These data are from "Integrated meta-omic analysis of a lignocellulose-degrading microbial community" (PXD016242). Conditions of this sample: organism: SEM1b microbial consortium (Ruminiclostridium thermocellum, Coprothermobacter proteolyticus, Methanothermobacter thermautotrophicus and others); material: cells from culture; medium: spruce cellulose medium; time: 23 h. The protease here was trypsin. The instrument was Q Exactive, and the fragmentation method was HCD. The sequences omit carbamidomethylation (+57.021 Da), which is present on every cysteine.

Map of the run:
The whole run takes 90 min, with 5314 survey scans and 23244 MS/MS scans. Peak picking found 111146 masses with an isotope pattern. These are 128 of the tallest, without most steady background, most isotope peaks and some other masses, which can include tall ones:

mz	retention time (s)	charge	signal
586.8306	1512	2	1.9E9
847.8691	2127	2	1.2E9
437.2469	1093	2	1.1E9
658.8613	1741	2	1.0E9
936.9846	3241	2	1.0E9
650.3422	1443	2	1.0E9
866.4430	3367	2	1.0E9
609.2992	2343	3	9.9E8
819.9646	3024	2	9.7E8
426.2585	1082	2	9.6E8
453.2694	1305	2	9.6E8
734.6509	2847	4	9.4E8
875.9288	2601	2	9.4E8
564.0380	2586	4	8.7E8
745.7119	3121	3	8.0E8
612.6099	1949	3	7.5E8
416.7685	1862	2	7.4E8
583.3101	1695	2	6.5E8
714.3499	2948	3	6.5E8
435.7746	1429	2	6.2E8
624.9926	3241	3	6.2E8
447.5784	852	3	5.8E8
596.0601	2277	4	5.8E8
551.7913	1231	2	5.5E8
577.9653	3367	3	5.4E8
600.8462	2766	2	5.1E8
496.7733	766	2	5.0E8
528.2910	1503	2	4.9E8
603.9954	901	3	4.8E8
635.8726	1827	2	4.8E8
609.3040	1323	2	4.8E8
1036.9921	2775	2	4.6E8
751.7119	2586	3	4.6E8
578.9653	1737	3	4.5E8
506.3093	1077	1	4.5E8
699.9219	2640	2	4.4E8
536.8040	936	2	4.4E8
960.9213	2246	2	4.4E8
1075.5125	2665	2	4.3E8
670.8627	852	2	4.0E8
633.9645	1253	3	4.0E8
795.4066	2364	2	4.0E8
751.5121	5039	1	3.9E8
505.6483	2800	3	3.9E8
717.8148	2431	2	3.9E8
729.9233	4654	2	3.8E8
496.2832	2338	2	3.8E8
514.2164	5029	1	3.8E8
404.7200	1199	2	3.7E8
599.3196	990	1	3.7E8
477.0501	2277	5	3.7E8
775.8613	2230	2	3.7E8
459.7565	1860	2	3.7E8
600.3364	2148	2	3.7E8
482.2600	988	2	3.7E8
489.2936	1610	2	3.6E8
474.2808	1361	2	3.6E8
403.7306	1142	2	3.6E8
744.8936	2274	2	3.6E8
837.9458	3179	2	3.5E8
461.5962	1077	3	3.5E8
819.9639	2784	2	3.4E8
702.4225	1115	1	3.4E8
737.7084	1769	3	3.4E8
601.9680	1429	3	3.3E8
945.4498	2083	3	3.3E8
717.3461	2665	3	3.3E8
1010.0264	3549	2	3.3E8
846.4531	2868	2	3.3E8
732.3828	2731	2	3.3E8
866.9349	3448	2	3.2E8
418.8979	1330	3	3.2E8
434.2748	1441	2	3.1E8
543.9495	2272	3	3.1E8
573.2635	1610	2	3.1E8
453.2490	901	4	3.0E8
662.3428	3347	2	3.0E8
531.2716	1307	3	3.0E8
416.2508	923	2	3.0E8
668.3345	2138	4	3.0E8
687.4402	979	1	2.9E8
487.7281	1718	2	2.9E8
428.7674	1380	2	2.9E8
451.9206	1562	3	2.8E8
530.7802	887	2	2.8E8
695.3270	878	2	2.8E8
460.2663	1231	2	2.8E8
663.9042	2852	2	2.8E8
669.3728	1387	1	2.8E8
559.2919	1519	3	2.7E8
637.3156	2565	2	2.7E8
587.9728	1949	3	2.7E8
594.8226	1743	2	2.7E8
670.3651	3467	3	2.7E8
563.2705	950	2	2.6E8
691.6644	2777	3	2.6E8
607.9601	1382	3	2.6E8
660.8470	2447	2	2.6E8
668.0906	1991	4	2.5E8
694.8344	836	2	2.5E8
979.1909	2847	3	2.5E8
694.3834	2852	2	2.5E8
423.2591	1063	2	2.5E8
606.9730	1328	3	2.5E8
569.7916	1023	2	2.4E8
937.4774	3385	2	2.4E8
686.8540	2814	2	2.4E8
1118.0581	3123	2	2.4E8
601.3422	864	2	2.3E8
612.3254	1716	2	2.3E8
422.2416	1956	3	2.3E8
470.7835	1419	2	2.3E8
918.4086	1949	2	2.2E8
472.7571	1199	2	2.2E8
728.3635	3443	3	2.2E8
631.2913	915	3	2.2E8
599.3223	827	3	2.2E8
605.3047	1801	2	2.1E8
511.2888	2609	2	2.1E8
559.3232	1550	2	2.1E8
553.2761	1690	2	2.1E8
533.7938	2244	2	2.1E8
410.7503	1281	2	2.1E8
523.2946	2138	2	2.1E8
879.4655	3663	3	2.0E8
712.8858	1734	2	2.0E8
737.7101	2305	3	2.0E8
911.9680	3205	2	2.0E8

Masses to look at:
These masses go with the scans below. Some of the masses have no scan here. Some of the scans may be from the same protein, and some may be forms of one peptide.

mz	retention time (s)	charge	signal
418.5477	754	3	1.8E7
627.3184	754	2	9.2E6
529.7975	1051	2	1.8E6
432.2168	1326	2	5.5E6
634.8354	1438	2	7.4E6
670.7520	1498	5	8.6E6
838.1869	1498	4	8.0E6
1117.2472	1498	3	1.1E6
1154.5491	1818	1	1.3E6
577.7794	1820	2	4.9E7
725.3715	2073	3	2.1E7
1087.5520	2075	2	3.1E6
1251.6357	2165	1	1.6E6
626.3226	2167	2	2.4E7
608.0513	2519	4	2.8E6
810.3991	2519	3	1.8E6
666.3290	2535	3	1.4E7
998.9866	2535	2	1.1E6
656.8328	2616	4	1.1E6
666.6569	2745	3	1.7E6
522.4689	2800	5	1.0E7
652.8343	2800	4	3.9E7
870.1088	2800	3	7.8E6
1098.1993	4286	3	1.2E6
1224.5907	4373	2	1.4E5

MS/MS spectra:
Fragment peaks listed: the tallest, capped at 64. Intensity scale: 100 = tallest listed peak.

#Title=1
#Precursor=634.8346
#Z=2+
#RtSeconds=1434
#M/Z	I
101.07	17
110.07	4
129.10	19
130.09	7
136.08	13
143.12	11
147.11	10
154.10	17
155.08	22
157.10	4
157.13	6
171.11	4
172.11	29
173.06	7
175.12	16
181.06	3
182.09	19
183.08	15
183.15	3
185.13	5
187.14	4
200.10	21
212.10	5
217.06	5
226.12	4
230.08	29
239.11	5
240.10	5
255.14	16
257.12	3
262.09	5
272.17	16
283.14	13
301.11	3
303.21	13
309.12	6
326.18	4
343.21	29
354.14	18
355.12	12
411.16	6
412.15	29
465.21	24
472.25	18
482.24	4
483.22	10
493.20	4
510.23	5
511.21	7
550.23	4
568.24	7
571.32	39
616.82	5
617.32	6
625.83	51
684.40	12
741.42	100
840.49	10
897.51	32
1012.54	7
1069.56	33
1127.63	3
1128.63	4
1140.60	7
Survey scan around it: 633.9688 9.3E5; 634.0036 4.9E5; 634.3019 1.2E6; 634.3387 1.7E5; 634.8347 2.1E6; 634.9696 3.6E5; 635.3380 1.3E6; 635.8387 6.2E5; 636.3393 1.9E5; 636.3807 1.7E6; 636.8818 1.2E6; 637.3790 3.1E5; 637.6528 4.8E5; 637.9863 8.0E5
Fragment ions: 175.12 [y1 +R], 272.17 [y2 +P], 343.21 [y3 +A], 472.25 [y4 +E], 571.32 [y5 +V], 684.40 [y6 +I], 741.42 [y7 +G], 840.49 [y8 +V], 897.51 [y9 +G], 1012.54 [y10 +D], 1069.56 [y11 +G], 1140.60 [y12 +A], 200.10 [b2 +QA], 257.12 [b3 +G], 255.14 [y2-NH3], 326.18 [y3-NH3], 182.09 [b2-H2O], 183.08 [b2-NH3], 239.11 [b3-H2O], 240.10 [b3-NH3], 354.14 [b4-H2O], 355.12 [b4-NH3], 411.16 [b5-H2O], 412.15 [b5-NH3], 510.23 [b6-H2O], 511.21 [b6-NH3], 568.24 [b7-NH3], 101.07 [a1], 172.11 [a2], 625.83 [precursor-H2O++], 129.10 [GV-CO internal], 143.12 [GI-CO internal], 157.10 [GV internal], 171.11 [GI internal], 173.06 [GD internal], 230.08 [GDG internal], 301.11 [AGDG internal]
Top hit: QAGDGVGIVEAPR
Chance of being right: 99%
Protein: F420-non-reducing hydrogenase subunit A (mvhA, Q50783, Methanothermobacter thermautotrophicus)

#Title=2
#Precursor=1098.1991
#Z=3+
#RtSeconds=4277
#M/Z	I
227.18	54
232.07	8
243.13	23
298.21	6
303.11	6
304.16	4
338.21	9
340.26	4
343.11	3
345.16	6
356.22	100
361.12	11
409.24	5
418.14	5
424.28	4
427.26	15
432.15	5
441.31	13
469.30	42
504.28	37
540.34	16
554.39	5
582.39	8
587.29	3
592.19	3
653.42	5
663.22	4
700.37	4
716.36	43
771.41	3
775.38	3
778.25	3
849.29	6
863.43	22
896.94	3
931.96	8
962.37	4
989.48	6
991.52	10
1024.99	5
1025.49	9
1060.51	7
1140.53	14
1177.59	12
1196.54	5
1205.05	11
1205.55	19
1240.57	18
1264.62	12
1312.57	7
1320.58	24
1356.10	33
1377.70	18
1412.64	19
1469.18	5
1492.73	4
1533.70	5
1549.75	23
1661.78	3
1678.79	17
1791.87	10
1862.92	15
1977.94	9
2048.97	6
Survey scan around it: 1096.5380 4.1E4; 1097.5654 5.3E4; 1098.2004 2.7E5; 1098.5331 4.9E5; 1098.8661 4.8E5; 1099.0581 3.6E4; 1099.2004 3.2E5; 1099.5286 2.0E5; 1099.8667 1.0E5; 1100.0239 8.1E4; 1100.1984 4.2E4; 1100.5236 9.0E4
Fragment ions: 304.16 [y2 +ER], 504.28 [y4 +SL], 716.36 [y6 +PD], 863.43 [y7 +F], 991.52 [y8 +K], 1177.59 [y10 +GE], 1264.62 [y11 +S], 1377.70 [y12 +L], 1492.73 [y13 +D], 1549.75 [y14 +G], 775.38 [y14++], 1678.79 [y15 +E], 1791.87 [y16 +L], 1862.92 [y17 +A], 931.96 [y17++], 1977.94 [y18 +D], 989.48 [y18++], 2048.97 [y19 +A], 1024.99 [y19++], 1060.51 [y20++ +A], 1140.53 [y21++ +C], 1205.05 [y22++ +E], 1240.57 [y23++ +A], 1320.58 [y24++ +C], 1356.10 [y25++ +A], 1412.64 [y26++ +L], 1469.18 [y27++ +L], 1533.70 [y28++ +E], 227.18 [b2 +LI], 356.22 [b3 +E], 469.30 [b4 +L], 582.39 [b5 +L], 653.42 [b6 +A], 1661.78 [y15-NH3], 1196.54 [y22-NH3++], 338.21 [b3-H2O], 441.31 [a4], 554.39 [a5], 232.07 [AC internal], 243.13 [IE internal], 298.21 [LLA internal], 303.11 [ACA internal], 343.11 [CAE-H2O internal], 345.16 [LAC internal], 361.12 [CAE internal], 418.14 [CAAD internal], 427.26 [ELLA internal], 432.15 [ACAE internal], 1025.49 [y19++ M+1], 1205.55 [y22++ M+1]
Top hit: LIELLACAECAADALEGDLSGEKFPDSLER
Chance of being right: 50%
Could also be: LIEILACAECAADALEGDLSGEKFPDSLER (50%)
These differ only by I and L, which have the same mass.
Protein: F420-non-reducing hydrogenase subunit A (mvhA, Q50783, Methanothermobacter thermautotrophicus)

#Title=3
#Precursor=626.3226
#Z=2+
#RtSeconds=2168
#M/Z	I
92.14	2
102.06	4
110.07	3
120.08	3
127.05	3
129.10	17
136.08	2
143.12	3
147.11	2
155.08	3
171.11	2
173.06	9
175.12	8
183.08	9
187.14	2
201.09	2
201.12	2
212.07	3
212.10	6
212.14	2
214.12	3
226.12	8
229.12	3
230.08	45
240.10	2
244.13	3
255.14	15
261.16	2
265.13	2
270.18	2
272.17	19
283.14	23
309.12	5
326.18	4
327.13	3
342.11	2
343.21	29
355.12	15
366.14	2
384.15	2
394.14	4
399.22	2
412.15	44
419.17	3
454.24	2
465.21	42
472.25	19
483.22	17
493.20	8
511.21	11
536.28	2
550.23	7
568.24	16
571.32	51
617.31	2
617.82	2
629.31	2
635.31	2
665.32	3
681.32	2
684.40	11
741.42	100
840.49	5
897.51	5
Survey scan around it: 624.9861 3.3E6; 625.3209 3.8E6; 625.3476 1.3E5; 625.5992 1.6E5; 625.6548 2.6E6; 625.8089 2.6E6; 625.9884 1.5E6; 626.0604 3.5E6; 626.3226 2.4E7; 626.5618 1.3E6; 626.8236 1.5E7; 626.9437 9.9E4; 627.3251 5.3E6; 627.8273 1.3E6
Relative to scan 1, this peptide measures about 17.02 Da lighter. The peaks in common include that scan's y2, y3, y4, y5, y6, y7, y8 and y9. Moved by the same mass: scan 1's b2 to 183.08, b3 to 240.10.
Fragment ions: 175.12 [y1 +R], 272.17 [y2 +P], 343.21 [y3 +A], 472.25 [y4 +E], 571.32 [y5 +V], 684.40 [y6 +I], 741.42 [y7 +G], 840.49 [y8 +V], 897.51 [y9 +G], 183.08 [b2 +[Gln->pyro-Glu]-QA], 240.10 [b3 +G], 355.12 [b4 +D], 412.15 [b5 +G], 511.21 [b6 +V], 568.24 [b7 +G], 681.32 [b8 +I], 255.14 [y2-NH3], 326.18 [y3-NH3], 454.24 [y4-H2O], 394.14 [b5-H2O], 493.20 [b6-H2O], 550.23 [b7-H2O], 155.08 [a2], 212.10 [a3], 327.13 [a4], 384.15 [a5], 483.22 [a6], 617.31 [precursor-H2O++], 143.12 [GI-CO internal], 171.11 [GI internal], 173.06 [GD internal], 201.09 [EA internal], 201.12 [VE-CO internal], 214.12 [GVG internal], 229.12 [VE internal], 230.08 [GDG internal], 270.18 [VGI internal], 399.22 [GIVE internal], 102.06 [imm. E], 617.82 [precursor-H2O++ M+1]
Top hit: [Gln->pyro-Glu]-QAGDGVGIVEAPR
Chance of being right: 99%
Protein: F420-non-reducing hydrogenase subunit A (mvhA, Q50783, Methanothermobacter thermautotrophicus)

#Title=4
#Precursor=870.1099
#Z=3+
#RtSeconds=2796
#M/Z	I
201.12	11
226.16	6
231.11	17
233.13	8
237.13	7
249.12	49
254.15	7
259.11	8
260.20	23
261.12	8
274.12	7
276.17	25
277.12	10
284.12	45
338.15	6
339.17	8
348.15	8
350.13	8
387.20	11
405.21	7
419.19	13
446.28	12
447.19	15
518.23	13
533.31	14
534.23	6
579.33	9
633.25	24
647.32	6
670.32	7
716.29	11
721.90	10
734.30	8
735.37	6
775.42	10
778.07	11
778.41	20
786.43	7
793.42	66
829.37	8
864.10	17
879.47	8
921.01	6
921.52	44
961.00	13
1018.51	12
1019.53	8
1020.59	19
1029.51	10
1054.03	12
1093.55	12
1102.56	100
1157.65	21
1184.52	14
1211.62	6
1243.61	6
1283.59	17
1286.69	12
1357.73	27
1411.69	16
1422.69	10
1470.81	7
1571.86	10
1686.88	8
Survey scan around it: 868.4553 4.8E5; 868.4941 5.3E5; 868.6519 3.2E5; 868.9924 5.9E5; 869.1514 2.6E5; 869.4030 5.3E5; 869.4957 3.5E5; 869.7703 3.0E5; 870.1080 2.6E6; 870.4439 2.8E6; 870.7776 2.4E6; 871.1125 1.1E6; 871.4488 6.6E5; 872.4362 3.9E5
Fragment ions: 260.20 [y2 +LK], 446.28 [y3 +W], 533.31 [y4 +S], 793.42 [y6 +PY], 921.52 [y7 +K], 1020.59 [y8 +V], 1157.65 [y9 +H], 579.33 [y9++], 1286.69 [y10 +E], 1357.73 [y11 +A], 1470.81 [y12 +I], 1571.86 [y13 +T], 786.43 [y13++], 1686.88 [y14 +D], 879.47 [y15++ +A], 961.00 [y16++ +Y], 1018.51 [y17++ +D], 1054.03 [y18++ +A], 1102.56 [y19++ +P], 735.37 [y19+++], 778.07 [y20+++ +K], 277.12 [b2 +EF], 405.21 [b3 +K], 775.42 [y6-H2O], 1093.55 [y19-H2O++], 259.11 [b2-H2O], 387.20 [b3-H2O], 670.32 [b6-H2O], 1029.51 [b18-H2O++], 249.12 [a2], 864.10 [precursor-H2O+++], 226.16 [KP internal], 233.13 [PY-CO internal], 237.13 [HV internal], 261.12 [PY internal], 274.12 [SW internal], 276.17 [FK internal], 284.12 [PAD internal], 338.15 [AEH internal], 348.15 [PYS internal], 350.13 [ADY internal], 447.19 [PADY internal], 518.23 [PADYA internal], 534.23 [PYSW internal], 633.25 [PADYAD internal], 647.32 [PYSWL internal], 778.41 [y20+++ M+1]
Top hit: EFKPADYADTIAEHVKPYSWLK
Chance of being right: 99%
Protein: F420-non-reducing hydrogenase subunit A (mvhA, Q50783, Methanothermobacter thermautotrophicus)

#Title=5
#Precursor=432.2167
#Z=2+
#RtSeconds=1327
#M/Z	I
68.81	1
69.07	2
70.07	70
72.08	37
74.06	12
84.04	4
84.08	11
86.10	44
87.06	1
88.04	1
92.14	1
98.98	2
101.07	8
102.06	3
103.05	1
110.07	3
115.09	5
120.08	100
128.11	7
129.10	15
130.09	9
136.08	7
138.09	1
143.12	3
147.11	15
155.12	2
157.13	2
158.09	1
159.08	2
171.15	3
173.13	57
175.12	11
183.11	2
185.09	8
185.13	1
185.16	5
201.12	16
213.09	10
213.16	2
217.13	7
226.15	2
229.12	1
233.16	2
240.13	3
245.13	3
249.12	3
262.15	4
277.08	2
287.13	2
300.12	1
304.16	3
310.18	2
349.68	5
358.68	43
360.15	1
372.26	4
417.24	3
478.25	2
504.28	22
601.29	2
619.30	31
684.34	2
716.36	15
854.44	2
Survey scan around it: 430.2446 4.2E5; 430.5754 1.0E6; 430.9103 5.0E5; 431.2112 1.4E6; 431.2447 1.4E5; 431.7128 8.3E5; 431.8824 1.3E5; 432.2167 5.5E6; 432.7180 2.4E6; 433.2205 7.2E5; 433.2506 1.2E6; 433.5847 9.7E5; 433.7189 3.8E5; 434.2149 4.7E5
Fragment ions: 175.12 [y1 +R], 304.16 [y2 +E], 417.24 [y3 +L], 504.28 [y4 +S], 619.30 [y5 +D], 716.36 [y6 +P], 358.68 [y6++], 245.13 [b2 +FP], 360.15 [b3 +D], 158.09 [y1-NH3], 287.13 [y2-NH3], 601.29 [y5-H2O], 349.68 [y6-H2O++], 217.13 [a2], 173.13 [SL-CO internal], 183.11 [SL-H2O internal], 185.09 [PD-CO internal], 201.12 [SL internal], 213.09 [PD internal], 300.12 [PDS internal], 70.07 [imm. P], 84.04 [imm. E-H2O], 86.10 [imm. L/I], 88.04 [imm. D], 102.06 [imm. E], 120.08 [imm. F]
Top hit: FPDSLER
Chance of being right: 99%
Protein: F420-non-reducing hydrogenase subunit A (mvhA, Q50783, Methanothermobacter thermautotrophicus)

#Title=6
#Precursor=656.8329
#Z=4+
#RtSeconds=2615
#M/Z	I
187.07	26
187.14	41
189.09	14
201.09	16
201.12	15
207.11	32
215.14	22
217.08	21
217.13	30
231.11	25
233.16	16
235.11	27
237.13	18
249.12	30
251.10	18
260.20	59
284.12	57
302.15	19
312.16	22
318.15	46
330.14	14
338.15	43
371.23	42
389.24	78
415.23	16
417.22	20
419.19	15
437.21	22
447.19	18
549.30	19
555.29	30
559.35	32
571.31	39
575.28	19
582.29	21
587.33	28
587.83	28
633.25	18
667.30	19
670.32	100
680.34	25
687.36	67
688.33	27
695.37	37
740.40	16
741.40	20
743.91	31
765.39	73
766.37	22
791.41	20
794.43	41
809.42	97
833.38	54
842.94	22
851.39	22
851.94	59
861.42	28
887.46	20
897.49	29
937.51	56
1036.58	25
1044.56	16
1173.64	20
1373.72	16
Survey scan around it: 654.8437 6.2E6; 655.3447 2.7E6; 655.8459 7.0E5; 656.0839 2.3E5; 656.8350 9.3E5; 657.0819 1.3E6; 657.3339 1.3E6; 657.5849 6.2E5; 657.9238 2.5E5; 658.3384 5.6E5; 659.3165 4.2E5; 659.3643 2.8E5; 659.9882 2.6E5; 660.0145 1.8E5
Compared with scan 4, this peptide measures about 15.99 Da heavier. The peaks in common include that scan's y2. Moved by the same mass: scan 4's y4 to 549.30, y6 to 809.42, y7 to 937.51, y8 to 1036.58, y9 to 1173.64.
Fragment ions: 260.20 [y2 +LK], 549.30 [y4 +SW[Oxidation]], 809.42 [y6 +PY], 937.51 [y7 +K], 1036.58 [y8 +V], 1173.64 [y9 +H], 587.33 [y9++], 1373.72 [y11 +AE], 687.36 [y11++], 743.91 [y12++ +I], 794.43 [y13++ +T], 851.94 [y14++ +D], 887.46 [y15++ +A], 688.33 [b6], 851.39 [b7 +Y], 791.41 [y6-H2O], 842.94 [y14-H2O++], 555.29 [b5-H2O], 670.32 [b6-H2O], 833.38 [b7-H2O], 249.12 [a2], 187.07 [AD internal], 187.14 [TI-CO internal], 189.09 [DT-CO internal], 201.09 [AE internal], 207.11 [YA-CO internal], 215.14 [TI internal], 217.08 [DT internal], 235.11 [YA internal], 237.13 [HV internal], 251.10 [YS internal], 284.12 [PAD internal], 338.15 [AEH internal], 437.21 [AEHV internal], 447.19 [PADY internal], 633.25 [PADYAD internal], 587.83 [y9++ M+1]
Top hit: EFKPADYADTIAEHVKPYSW[Oxidation]LK
Chance of being right: 70%
Protein: F420-non-reducing hydrogenase subunit A (mvhA, Q50783, Methanothermobacter thermautotrophicus), if the peptide is right

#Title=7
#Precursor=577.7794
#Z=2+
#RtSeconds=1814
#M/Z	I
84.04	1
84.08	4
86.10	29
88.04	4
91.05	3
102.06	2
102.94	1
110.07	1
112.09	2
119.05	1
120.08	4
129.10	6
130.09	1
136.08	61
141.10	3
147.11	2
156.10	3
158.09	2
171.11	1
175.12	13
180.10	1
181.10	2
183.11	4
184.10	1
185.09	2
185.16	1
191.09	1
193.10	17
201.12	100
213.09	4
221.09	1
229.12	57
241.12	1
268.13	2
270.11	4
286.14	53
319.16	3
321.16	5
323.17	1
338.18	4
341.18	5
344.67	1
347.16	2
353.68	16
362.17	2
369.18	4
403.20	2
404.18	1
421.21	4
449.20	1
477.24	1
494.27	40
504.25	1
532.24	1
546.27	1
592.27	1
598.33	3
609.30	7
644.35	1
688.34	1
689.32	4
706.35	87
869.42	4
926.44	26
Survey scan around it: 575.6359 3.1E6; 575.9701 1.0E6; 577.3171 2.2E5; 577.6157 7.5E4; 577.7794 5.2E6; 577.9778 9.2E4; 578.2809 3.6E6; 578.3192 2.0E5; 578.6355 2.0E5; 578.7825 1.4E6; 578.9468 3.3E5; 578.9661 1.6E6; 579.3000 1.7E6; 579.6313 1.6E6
Fragment ions: 175.12 [y1 +R], 338.18 [y2 +Y], 494.27 [y4 +GV], 609.30 [y5 +D], 706.35 [y6 +P], 353.68 [y6++], 869.42 [y7 +Y], 926.44 [y8 +G], 229.12 [b2 +DL], 286.14 [b3 +G], 449.20 [b4 +Y], 158.09 [y1-NH3], 321.16 [y2-NH3], 477.24 [y4-NH3], 592.27 [y5-NH3], 688.34 [y6-H2O], 689.32 [y6-NH3], 344.67 [y6-H2O++], 268.13 [b3-H2O], 88.04 [a1], 201.12 [a2], 421.21 [a4], 171.11 [LG internal], 185.09 [PD-CO internal], 193.10 [GY-CO internal], 213.09 [PD internal], 221.09 [GY internal], 270.11 [PDG internal], 369.18 [PDGV internal], 532.24 [PDGVY internal], 86.10 [imm. L/I], 112.09 [imm. R-NH3], 136.08 [imm. Y]
Top hit: DLGYPDGVYR
Chance of being right: 99%
Protein: F420-non-reducing hydrogenase subunit A (mvhA, Q50783, Methanothermobacter thermautotrophicus)

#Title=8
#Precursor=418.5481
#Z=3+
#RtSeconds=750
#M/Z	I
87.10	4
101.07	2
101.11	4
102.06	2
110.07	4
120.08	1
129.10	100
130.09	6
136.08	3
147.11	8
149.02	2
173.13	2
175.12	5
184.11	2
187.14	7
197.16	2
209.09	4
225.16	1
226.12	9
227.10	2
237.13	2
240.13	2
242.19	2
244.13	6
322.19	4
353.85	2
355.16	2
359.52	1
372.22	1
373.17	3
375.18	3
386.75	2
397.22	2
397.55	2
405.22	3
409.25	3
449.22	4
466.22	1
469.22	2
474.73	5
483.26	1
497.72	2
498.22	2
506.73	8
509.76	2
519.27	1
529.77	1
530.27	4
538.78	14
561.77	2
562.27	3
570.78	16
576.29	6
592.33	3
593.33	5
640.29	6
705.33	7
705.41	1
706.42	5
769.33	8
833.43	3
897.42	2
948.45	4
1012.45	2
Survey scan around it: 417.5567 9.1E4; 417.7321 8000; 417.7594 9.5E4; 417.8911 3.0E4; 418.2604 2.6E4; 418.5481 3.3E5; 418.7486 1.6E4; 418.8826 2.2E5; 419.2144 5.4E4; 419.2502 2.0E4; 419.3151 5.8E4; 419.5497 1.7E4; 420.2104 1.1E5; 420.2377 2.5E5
Fragment ions: 175.12 [y1 +R], 322.19 [y2 +F], 469.22 [y3 +M[Oxidation]], 640.29 [y5 +GN], 769.33 [y6 +E], 897.42 [y7 +K], 449.22 [y7++], 1012.45 [y8 +D], 506.73 [y8++], 570.78 [y9++ +K], 242.19 [b2 +IK], 405.22 [y3-CH4SO], 519.27 [y4-CH4SO], 576.29 [y5-CH4SO], 705.33 [y6-CH4SO], 833.43 [y7-CH4SO], 948.45 [y8-CH4SO], 474.73 [y8-CH4SO++], 497.72 [y8-H2O++], 498.22 [y8-NH3++], 538.78 [y9-CH4SO++], 561.77 [y9-H2O++], 562.27 [y9-NH3++], 225.16 [b2-NH3], 397.22 [precursor-CH4SO+++], 355.16 [DKE-H2O internal], 372.22 [KDK internal], 373.17 [DKE internal], 101.11 [imm. K], 102.06 [imm. E], 120.08 [imm. F], 397.55 [precursor-CH4SO+++ M+1]
Top hit: IKDKEGNM[Oxidation]FR
Chance of being right: 99%
Protein: F420-non-reducing hydrogenase subunit A (mvhA, Q50783, Methanothermobacter thermautotrophicus)

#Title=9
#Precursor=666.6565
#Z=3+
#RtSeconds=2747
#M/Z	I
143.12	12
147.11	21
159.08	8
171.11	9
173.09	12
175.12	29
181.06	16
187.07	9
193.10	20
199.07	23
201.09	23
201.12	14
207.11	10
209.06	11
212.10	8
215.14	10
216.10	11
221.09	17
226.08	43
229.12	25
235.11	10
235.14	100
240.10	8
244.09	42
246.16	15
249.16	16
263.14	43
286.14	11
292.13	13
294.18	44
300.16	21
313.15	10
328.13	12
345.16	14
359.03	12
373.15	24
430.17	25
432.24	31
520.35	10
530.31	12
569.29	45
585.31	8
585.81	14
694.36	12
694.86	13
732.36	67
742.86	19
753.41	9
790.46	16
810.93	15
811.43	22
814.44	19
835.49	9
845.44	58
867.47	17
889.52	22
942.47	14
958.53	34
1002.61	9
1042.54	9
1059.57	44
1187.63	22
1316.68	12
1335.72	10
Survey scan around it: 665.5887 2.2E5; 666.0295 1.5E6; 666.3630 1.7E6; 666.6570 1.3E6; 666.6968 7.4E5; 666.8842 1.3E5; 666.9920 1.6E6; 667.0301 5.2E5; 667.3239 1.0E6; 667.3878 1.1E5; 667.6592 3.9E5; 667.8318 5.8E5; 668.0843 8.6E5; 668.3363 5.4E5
Fragment ions: 175.12 [y1 +R], 246.16 [y2 +A], 432.24 [y3 +W], 569.29 [y4 +H], 732.36 [y5 +Y], 845.44 [y6 +L], 958.53 [y7 +L], 1059.57 [y8 +T], 1187.63 [y9 +Q], 1316.68 [y10 +Q[Deamidated]], 694.36 [y11++ +A], 244.09 [b2 +EN], 1042.54 [y8-NH3], 585.31 [y9-H2O++], 585.81 [y9-NH3++], 226.08 [b2-H2O], 373.15 [b3-H2O], 430.17 [b4-H2O], 216.10 [a2], 173.09 [AQ[Deamidated]-CO internal], 193.10 [GY-CO internal], 201.09 [AQ[Deamidated] internal], 207.11 [YA-CO internal], 215.14 [TL internal], 221.09 [GY internal], 235.11 [YA internal], 292.13 [GYA internal], 694.86 [y11++ M+1]
Top hit: ENFGYAQ[Deamidated]QTLLYHWAR
Chance of being right: 95%
Protein: F420-non-reducing hydrogenase subunit A (mvhA, Q50783, Methanothermobacter thermautotrophicus)

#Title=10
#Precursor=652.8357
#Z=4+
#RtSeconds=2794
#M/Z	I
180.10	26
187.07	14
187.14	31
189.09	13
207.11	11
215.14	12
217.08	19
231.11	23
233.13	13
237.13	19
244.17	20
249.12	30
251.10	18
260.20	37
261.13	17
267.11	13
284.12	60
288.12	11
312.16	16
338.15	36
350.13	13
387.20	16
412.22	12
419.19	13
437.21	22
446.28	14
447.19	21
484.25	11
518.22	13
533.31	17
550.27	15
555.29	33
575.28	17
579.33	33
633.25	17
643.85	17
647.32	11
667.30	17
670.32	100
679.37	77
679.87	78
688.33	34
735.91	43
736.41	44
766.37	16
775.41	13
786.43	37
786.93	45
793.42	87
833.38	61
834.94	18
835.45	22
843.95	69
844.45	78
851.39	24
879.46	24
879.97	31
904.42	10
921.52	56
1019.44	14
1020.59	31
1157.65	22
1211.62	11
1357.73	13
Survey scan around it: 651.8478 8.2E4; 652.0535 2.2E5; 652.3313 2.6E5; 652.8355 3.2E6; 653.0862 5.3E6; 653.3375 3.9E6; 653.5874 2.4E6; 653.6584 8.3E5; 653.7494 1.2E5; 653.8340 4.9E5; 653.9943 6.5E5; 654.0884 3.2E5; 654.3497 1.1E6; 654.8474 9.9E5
The same neutral mass as scan 4, at another charge and at about the same time. The peaks in common include that scan's y6, y7, y8, y9, y9++, y11, y13++ and y15++.
Fragment ions: 260.20 [y2 +LK], 446.28 [y3 +W], 533.31 [y4 +S], 793.42 [y6 +PY], 921.52 [y7 +K], 1020.59 [y8 +V], 1157.65 [y9 +H], 579.33 [y9++], 643.85 [y10++ +E], 1357.73 [y11 +A], 679.37 [y11++], 735.91 [y12++ +I], 786.43 [y13++ +T], 843.95 [y14++ +D], 879.46 [y15++ +A], 688.33 [b6], 851.39 [b7 +Y], 775.41 [y6-H2O], 834.94 [y14-H2O++], 387.20 [b3-H2O], 484.25 [b4-H2O], 555.29 [b5-H2O], 670.32 [b6-H2O], 833.38 [b7-H2O], 904.42 [b8-H2O], 1019.44 [b9-H2O], 249.12 [a2], 187.07 [AD internal], 187.14 [TI-CO internal], 189.09 [DT-CO internal], 215.14 [TI internal], 217.08 [DT internal], 233.13 [PY-CO internal], 237.13 [HV internal], 251.10 [YS internal], 261.13 [PY internal], 267.11 [EH internal], 284.12 [PAD internal], 288.12 [ADT internal], 338.15 [AEH internal], 350.13 [ADY internal], 412.22 [KPAD internal], 437.21 [AEHV internal], 447.19 [PADY internal], 518.22 [PADYA internal], 550.27 [YSWL internal], 633.25 [PADYAD internal], 647.32 [PYSWL internal], 679.87 [y11++ M+1], 736.41 [y12++ M+1], 786.93 [y13++ M+1], 835.45 [y14-H2O++ M+1], 844.45 [y14++ M+1], 879.97 [y15++ M+1]
Top hit: EFKPADYADTIAEHVKPYSWLK
Chance of being right: 99%
Protein: F420-non-reducing hydrogenase subunit A (mvhA, Q50783, Methanothermobacter thermautotrophicus)

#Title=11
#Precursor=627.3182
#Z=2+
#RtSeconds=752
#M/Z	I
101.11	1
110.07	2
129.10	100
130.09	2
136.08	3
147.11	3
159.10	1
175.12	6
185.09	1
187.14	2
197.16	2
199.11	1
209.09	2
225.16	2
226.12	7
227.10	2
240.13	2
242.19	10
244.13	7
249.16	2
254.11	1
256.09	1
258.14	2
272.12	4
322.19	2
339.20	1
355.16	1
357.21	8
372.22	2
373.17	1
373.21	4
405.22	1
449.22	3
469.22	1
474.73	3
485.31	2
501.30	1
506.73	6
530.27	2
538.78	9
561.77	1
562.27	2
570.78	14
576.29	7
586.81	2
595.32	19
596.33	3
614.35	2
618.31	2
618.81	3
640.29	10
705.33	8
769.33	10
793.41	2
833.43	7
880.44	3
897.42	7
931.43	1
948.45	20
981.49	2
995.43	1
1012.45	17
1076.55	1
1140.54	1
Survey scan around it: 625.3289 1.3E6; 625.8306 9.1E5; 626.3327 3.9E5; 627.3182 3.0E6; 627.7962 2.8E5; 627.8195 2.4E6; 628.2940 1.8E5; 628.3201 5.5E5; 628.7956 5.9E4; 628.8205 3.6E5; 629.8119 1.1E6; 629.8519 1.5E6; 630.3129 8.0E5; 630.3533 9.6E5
Same neutral mass as scan 8, at another charge and at about the same time. Recurring here: that scan's y3, y5, y6, y7, y7++, y8, y8++ and y9++.
Fragment ions: 175.12 [y1 +R], 322.19 [y2 +F], 469.22 [y3 +M[Oxidation]], 640.29 [y5 +GN], 769.33 [y6 +E], 897.42 [y7 +K], 449.22 [y7++], 1012.45 [y8 +D], 506.73 [y8++], 1140.54 [y9 +K], 570.78 [y9++], 242.19 [b2 +IK], 357.21 [b3 +D], 485.31 [b4 +K], 614.35 [b5 +E], 405.22 [y3-CH4SO], 576.29 [y5-CH4SO], 705.33 [y6-CH4SO], 833.43 [y7-CH4SO], 948.45 [y8-CH4SO], 995.43 [y8-NH3], 474.73 [y8-CH4SO++], 1076.55 [y9-CH4SO], 538.78 [y9-CH4SO++], 561.77 [y9-H2O++], 562.27 [y9-NH3++], 225.16 [b2-NH3], 339.20 [b3-H2O], 596.33 [b5-H2O], 595.32 [precursor-CH4SO++], 618.31 [precursor-H2O++], 618.81 [precursor-NH3++], 355.16 [DKE-H2O internal], 372.22 [KDK internal], 373.17 [DKE internal], 101.11 [imm. K]
Top hit: IKDKEGNM[Oxidation]FR
Chance of being right: 99%
Protein: F420-non-reducing hydrogenase subunit A (mvhA, Q50783, Methanothermobacter thermautotrophicus)

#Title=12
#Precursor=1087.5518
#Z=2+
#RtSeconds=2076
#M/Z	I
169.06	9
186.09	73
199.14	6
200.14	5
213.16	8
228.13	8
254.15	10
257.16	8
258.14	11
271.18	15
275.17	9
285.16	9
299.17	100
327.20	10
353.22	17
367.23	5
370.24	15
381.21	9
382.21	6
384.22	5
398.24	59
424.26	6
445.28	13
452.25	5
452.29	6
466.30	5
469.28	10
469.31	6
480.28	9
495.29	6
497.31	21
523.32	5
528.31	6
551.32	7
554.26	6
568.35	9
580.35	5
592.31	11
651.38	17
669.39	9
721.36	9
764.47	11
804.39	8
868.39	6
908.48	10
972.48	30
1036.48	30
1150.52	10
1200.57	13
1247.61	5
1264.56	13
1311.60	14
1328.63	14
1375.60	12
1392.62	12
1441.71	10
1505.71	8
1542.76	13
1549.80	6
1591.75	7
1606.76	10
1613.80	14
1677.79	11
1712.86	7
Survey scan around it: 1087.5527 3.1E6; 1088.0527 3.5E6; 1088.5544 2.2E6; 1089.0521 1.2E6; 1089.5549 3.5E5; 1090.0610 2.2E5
Fragment ions: 275.17 [y2 +QK], 445.28 [y4 +GI], 592.31 [y5 +M[Oxidation]], 721.36 [y6 +E], 868.39 [y7 +M[Oxidation]], 1036.48 [y9 +PA], 1150.52 [y10 +N], 1264.56 [y11 +N], 1392.62 [y12 +Q], 1505.71 [y13 +I], 1606.76 [y14 +T], 1677.79 [y15 +A], 186.09 [b2 +AN], 299.17 [b3 +I], 398.24 [b4 +V], 497.31 [b5 +V], 568.35 [b6 +A], 669.39 [b7 +T], 257.16 [y2-H2O], 258.14 [y2-NH3], 370.24 [y3-H2O], 528.31 [y5-CH4SO], 804.39 [y7-CH4SO], 972.48 [y9-CH4SO], 1200.57 [y11-CH4SO], 1328.63 [y12-CH4SO], 1375.60 [y12-NH3], 1441.71 [y13-CH4SO], 1542.76 [y14-CH4SO], 1613.80 [y15-CH4SO], 1712.86 [y16-CH4SO], 169.06 [b2-NH3], 381.21 [b4-NH3], 480.28 [b5-NH3], 551.32 [b6-NH3], 651.38 [b7-H2O], 764.47 [b8-H2O], 271.18 [a3], 469.31 [a5], 199.14 [VV internal], 200.14 [NI-CO internal], 213.16 [IV internal], 228.13 [NI internal], 327.20 [NIV internal]
Top hit: ANIVVATIQNNPAM[Oxidation]EM[Oxidation]GIQK
Chance of being right: 99%
Protein: F420-non-reducing hydrogenase subunit A (mvhA, Q50783, Methanothermobacter thermautotrophicus)

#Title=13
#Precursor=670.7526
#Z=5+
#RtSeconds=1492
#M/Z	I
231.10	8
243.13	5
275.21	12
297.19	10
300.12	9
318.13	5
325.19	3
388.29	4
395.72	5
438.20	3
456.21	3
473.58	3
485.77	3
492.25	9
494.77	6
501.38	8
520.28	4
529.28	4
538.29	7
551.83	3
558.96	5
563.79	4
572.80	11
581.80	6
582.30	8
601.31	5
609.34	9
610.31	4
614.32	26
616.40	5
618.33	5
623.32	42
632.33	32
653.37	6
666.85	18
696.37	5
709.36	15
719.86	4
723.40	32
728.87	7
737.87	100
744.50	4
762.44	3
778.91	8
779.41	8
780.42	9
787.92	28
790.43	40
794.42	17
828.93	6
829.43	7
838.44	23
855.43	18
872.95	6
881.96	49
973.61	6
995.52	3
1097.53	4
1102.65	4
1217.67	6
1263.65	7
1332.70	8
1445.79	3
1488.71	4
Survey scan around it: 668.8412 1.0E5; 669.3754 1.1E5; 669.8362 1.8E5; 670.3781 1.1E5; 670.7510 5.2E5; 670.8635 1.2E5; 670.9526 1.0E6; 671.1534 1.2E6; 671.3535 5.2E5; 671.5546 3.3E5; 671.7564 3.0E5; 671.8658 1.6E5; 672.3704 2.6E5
Fragment ions: 275.21 [y2 +KK], 388.29 [y3 +L], 501.38 [y4 +L], 616.40 [y5 +D], 744.50 [y6 +K], 973.61 [y8 +TQ], 1102.65 [y9 +E], 551.83 [y9++], 1217.67 [y10 +D], 609.34 [y10++], 1332.70 [y11 +D], 666.85 [y11++], 1445.79 [y12 +L], 723.40 [y12++], 787.92 [y13++ +E], 838.44 [y14++ +T], 881.96 [y15++ +S], 995.52 [y18++ +GGI], 696.37 [y19+++ +P], 653.37 [b7], 790.43 [b8 +H], 395.72 [b8++], 494.77 [b10++ +PT], 538.29 [b11++ +S], 581.80 [b12++ +S], 1263.65 [b13 +T], 632.33 [b13++], 709.36 [b15++ +PG], 737.87 [b16++ +G], 492.25 [b16+++], 794.42 [b17++ +I], 558.96 [b18+++ +S], 778.91 [y13-H2O++], 872.95 [y15-H2O++], 485.77 [b10-H2O++], 529.28 [b11-H2O++], 572.80 [b12-H2O++], 623.32 [b13-H2O++], 728.87 [b16-H2O++], 828.93 [b18-H2O++], 762.44 [a8], 231.10 [TE internal], 243.13 [EL internal], 300.12 [STE-H2O internal], 318.13 [STE internal], 325.19 [PGGI internal], 582.30 [b12++ M+1], 779.41 [y13-H2O++ M+1], 829.43 [b18-H2O++ M+1]
Top hit: ATGGRPIHPTSSTPGGISTELDDETQKDLLKK
Chance of being right: 99%
Protein: F420-non-reducing hydrogenase subunit A (mvhA, Q50783, Methanothermobacter thermautotrophicus)

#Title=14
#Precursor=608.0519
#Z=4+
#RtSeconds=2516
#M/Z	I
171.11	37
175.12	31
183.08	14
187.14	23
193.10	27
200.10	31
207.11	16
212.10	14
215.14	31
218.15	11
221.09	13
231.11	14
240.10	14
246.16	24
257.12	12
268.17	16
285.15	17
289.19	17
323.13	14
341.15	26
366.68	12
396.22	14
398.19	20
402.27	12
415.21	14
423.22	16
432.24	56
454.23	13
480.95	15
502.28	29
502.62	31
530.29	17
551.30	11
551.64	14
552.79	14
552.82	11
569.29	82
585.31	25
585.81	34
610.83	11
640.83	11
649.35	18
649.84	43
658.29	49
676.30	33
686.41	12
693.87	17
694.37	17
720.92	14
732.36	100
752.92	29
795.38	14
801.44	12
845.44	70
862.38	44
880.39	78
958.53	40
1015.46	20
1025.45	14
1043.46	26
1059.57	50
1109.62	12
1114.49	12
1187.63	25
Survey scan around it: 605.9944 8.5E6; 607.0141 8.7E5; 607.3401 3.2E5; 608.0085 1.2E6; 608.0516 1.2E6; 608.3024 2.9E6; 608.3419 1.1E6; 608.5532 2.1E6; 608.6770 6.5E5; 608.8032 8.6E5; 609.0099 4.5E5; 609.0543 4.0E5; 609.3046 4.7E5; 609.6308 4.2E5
Compared with scan 9, the neutral mass is about 431.23 Da heavier. Recurring here: that scan's y2, y3, y4, y5, y6, y7, y8 and y9.
Fragment ions: 175.12 [y1 +R], 246.16 [y2 +A], 432.24 [y3 +W], 569.29 [y4 +H], 285.15 [y4++], 732.36 [y5 +Y], 366.68 [y5++], 845.44 [y6 +L], 423.22 [y6++], 958.53 [y7 +L], 1059.57 [y8 +T], 530.29 [y8++], 1187.63 [y9 +Q], 693.87 [y11++ +AQ], 676.30 [b5], 880.39 [b7 +FG], 1043.46 [b8 +Y], 1114.49 [b9 +A], 585.31 [y9-H2O++], 585.81 [y9-NH3++], 649.35 [y10-H2O++], 649.84 [y10-NH3++], 415.21 [b3-H2O], 658.29 [b5-H2O], 862.38 [b7-H2O], 1025.45 [b8-H2O], 1015.46 [a8], 187.14 [TL-CO internal], 193.10 [GY-CO internal], 200.10 [AQ internal], 215.14 [TL internal], 221.09 [GY internal], 257.12 [QQ internal], 694.37 [y11++ M+1]
Top hit: EFRENFGYAQQTLLYHWAR
Chance of being right: 99%
Protein: F420-non-reducing hydrogenase subunit A (mvhA, Q50783, Methanothermobacter thermautotrophicus)

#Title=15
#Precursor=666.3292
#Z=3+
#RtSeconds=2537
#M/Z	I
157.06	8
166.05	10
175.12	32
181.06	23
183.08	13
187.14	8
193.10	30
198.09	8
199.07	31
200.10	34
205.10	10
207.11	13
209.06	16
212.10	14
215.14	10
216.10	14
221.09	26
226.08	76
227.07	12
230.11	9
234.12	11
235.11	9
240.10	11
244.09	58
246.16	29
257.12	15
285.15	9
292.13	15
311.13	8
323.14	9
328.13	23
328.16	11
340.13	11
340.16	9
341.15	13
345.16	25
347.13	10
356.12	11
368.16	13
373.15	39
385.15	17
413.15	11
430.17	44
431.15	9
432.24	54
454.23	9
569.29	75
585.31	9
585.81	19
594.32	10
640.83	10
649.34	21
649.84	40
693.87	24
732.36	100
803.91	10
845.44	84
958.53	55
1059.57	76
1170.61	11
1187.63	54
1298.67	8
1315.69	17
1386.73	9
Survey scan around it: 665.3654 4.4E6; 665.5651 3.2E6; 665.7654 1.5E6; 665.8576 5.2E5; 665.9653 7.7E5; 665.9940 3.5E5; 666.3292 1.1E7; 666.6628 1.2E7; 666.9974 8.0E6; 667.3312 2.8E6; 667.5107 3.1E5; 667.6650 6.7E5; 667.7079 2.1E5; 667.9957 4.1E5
Relative to scan 9, this peptide measures about 0.98 Da lighter. The peaks in common include that scan's y2, y3, y4, y5, y6, y7, y8 and y9. Shifted by that mass, divided by the ion's charge: scan 9's y10 to 1315.69, y11++ to 693.87.
Fragment ions: 175.12 [y1 +R], 246.16 [y2 +A], 432.24 [y3 +W], 569.29 [y4 +H], 285.15 [y4++], 732.36 [y5 +Y], 845.44 [y6 +L], 958.53 [y7 +L], 1059.57 [y8 +T], 1187.63 [y9 +Q], 594.32 [y9++], 1315.69 [y10 +Q], 1386.73 [y11 +A], 693.87 [y11++], 803.91 [y13++ +GY], 244.09 [b2 +EN], 1170.61 [y9-NH3], 585.31 [y9-H2O++], 585.81 [y9-NH3++], 1298.67 [y10-NH3], 649.34 [y10-H2O++], 649.84 [y10-NH3++], 226.08 [b2-H2O], 227.07 [b2-NH3], 373.15 [b3-H2O], 430.17 [b4-H2O], 216.10 [a2], 187.14 [TL-CO internal], 193.10 [GY-CO internal], 200.10 [AQ internal], 205.10 [FG internal], 207.11 [YA-CO internal], 212.10 [QT-H2O internal], 215.14 [TL internal], 221.09 [GY internal], 230.11 [QT internal], 235.11 [YA internal], 257.12 [QQ internal], 292.13 [GYA internal], 328.16 [AQQ internal], 368.16 [FGY internal]
Top hit: ENFGYAQQTLLYHWAR
Chance of being right: 99%
Protein: F420-non-reducing hydrogenase subunit A (mvhA, Q50783, Methanothermobacter thermautotrophicus)

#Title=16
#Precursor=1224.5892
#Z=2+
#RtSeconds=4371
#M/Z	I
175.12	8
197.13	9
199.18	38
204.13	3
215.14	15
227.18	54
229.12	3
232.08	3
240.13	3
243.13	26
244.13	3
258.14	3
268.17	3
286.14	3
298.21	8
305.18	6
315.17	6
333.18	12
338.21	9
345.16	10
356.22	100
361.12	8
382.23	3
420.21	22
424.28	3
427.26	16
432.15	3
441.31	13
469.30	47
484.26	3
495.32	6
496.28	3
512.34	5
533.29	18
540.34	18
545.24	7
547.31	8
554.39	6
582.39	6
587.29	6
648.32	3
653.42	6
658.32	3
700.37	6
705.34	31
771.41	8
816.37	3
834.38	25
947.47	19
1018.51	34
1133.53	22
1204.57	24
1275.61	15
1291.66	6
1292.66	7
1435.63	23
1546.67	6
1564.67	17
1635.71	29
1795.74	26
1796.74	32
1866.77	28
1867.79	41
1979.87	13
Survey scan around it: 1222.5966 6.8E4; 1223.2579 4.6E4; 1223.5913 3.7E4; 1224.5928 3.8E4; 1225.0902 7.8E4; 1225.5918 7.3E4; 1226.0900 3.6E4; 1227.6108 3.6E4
Fragment ions: 333.18 [y3 +GEK], 420.21 [y4 +S], 533.29 [y5 +L], 648.32 [y6 +D], 705.34 [y7 +G], 834.38 [y8 +E], 947.47 [y9 +L], 1018.51 [y10 +A], 1133.53 [y11 +D], 1204.57 [y12 +A], 1275.61 [y13 +A], 1435.63 [y14 +C], 1564.67 [y15 +E], 1635.71 [y16 +A], 1795.74 [y17 +C], 1866.77 [y18 +A], 1979.87 [y19 +L], 227.18 [b2 +LI], 356.22 [b3 +E], 469.30 [b4 +L], 582.39 [b5 +L], 653.42 [b6 +A], 258.14 [y2-H2O], 315.17 [y3-H2O], 816.37 [y8-H2O], 1546.67 [y15-H2O], 338.21 [b3-H2O], 199.18 [a2], 441.31 [a4], 554.39 [a5], 215.14 [IE-CO internal], 229.12 [DL internal], 232.08 [AC internal], 243.13 [IE internal], 286.14 [GDL internal], 298.21 [LLA internal], 345.16 [LAC internal], 361.12 [CAE internal], 427.26 [ELLA internal], 432.15 [ACAE internal], 1796.74 [y17 M+1], 1867.79 [y18 M+1]
Top hit: LIELLACAECAADALEGDLSGEK
Chance of being right: 50%
Could also be: LIEILACAECAADALEGDLSGEK (50%)
These differ only by I and L, which have the same mass.
Protein: F420-non-reducing hydrogenase subunit A (mvhA, Q50783, Methanothermobacter thermautotrophicus)

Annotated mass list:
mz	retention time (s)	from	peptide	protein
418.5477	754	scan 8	IKDKEGNM[Oxidation]FR	mvhA
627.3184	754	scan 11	IKDKEGNM[Oxidation]FR	mvhA
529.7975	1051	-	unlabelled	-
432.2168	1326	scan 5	FPDSLER	mvhA
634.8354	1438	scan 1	QAGDGVGIVEAPR	mvhA
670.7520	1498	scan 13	ATGGRPIHPTSSTPGGISTELDDETQKDLLKK	mvhA
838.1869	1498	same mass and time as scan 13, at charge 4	ATGGRPIHPTSSTPGGISTELDDETQKDLLKK	mvhA
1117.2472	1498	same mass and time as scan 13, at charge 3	ATGGRPIHPTSSTPGGISTELDDETQKDLLKK	mvhA
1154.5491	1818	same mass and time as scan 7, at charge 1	DLGYPDGVYR	mvhA
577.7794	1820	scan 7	DLGYPDGVYR	mvhA
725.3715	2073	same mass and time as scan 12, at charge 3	ANIVVATIQNNPAM[Oxidation]EM[Oxidation]GIQK	mvhA
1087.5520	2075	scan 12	ANIVVATIQNNPAM[Oxidation]EM[Oxidation]GIQK	mvhA
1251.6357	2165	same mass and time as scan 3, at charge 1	[Gln->pyro-Glu]-QAGDGVGIVEAPR	mvhA
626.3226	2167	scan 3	[Gln->pyro-Glu]-QAGDGVGIVEAPR	mvhA
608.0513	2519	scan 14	EFRENFGYAQQTLLYHWAR	mvhA
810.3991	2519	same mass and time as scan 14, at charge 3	EFRENFGYAQQTLLYHWAR	mvhA
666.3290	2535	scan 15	ENFGYAQQTLLYHWAR	mvhA
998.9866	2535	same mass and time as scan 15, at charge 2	ENFGYAQQTLLYHWAR	mvhA
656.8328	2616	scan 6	EFKPADYADTIAEHVKPYSW[Oxidation]LK (uncertain)	mvhA, if the peptide is right
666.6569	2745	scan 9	ENFGYAQ[Deamidated]QTLLYHWAR	mvhA
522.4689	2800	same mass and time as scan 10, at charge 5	EFKPADYADTIAEHVKPYSWLK	mvhA
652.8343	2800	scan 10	EFKPADYADTIAEHVKPYSWLK	mvhA
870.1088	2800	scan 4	EFKPADYADTIAEHVKPYSWLK	mvhA
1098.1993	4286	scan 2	LIELLACAECAADALEGDLSGEKFPDSLER (I or L uncertain)	mvhA
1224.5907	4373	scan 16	LIELLACAECAADALEGDLSGEK (I or L uncertain)	mvhA

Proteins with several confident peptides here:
- Scans 1, 2, 3, 4, 5, 7, 8, 9, 10, 11, 12, 13, 14, 15 and 16: 11 peptides of F420-non-reducing hydrogenase subunit A (mvhA, Q50783, Methanothermobacter thermautotrophicus). These scans cover residues 157-188, 242-273, 279-288, 314-375 and 393-412 of its 472 residues. Scan 6 may belong here too.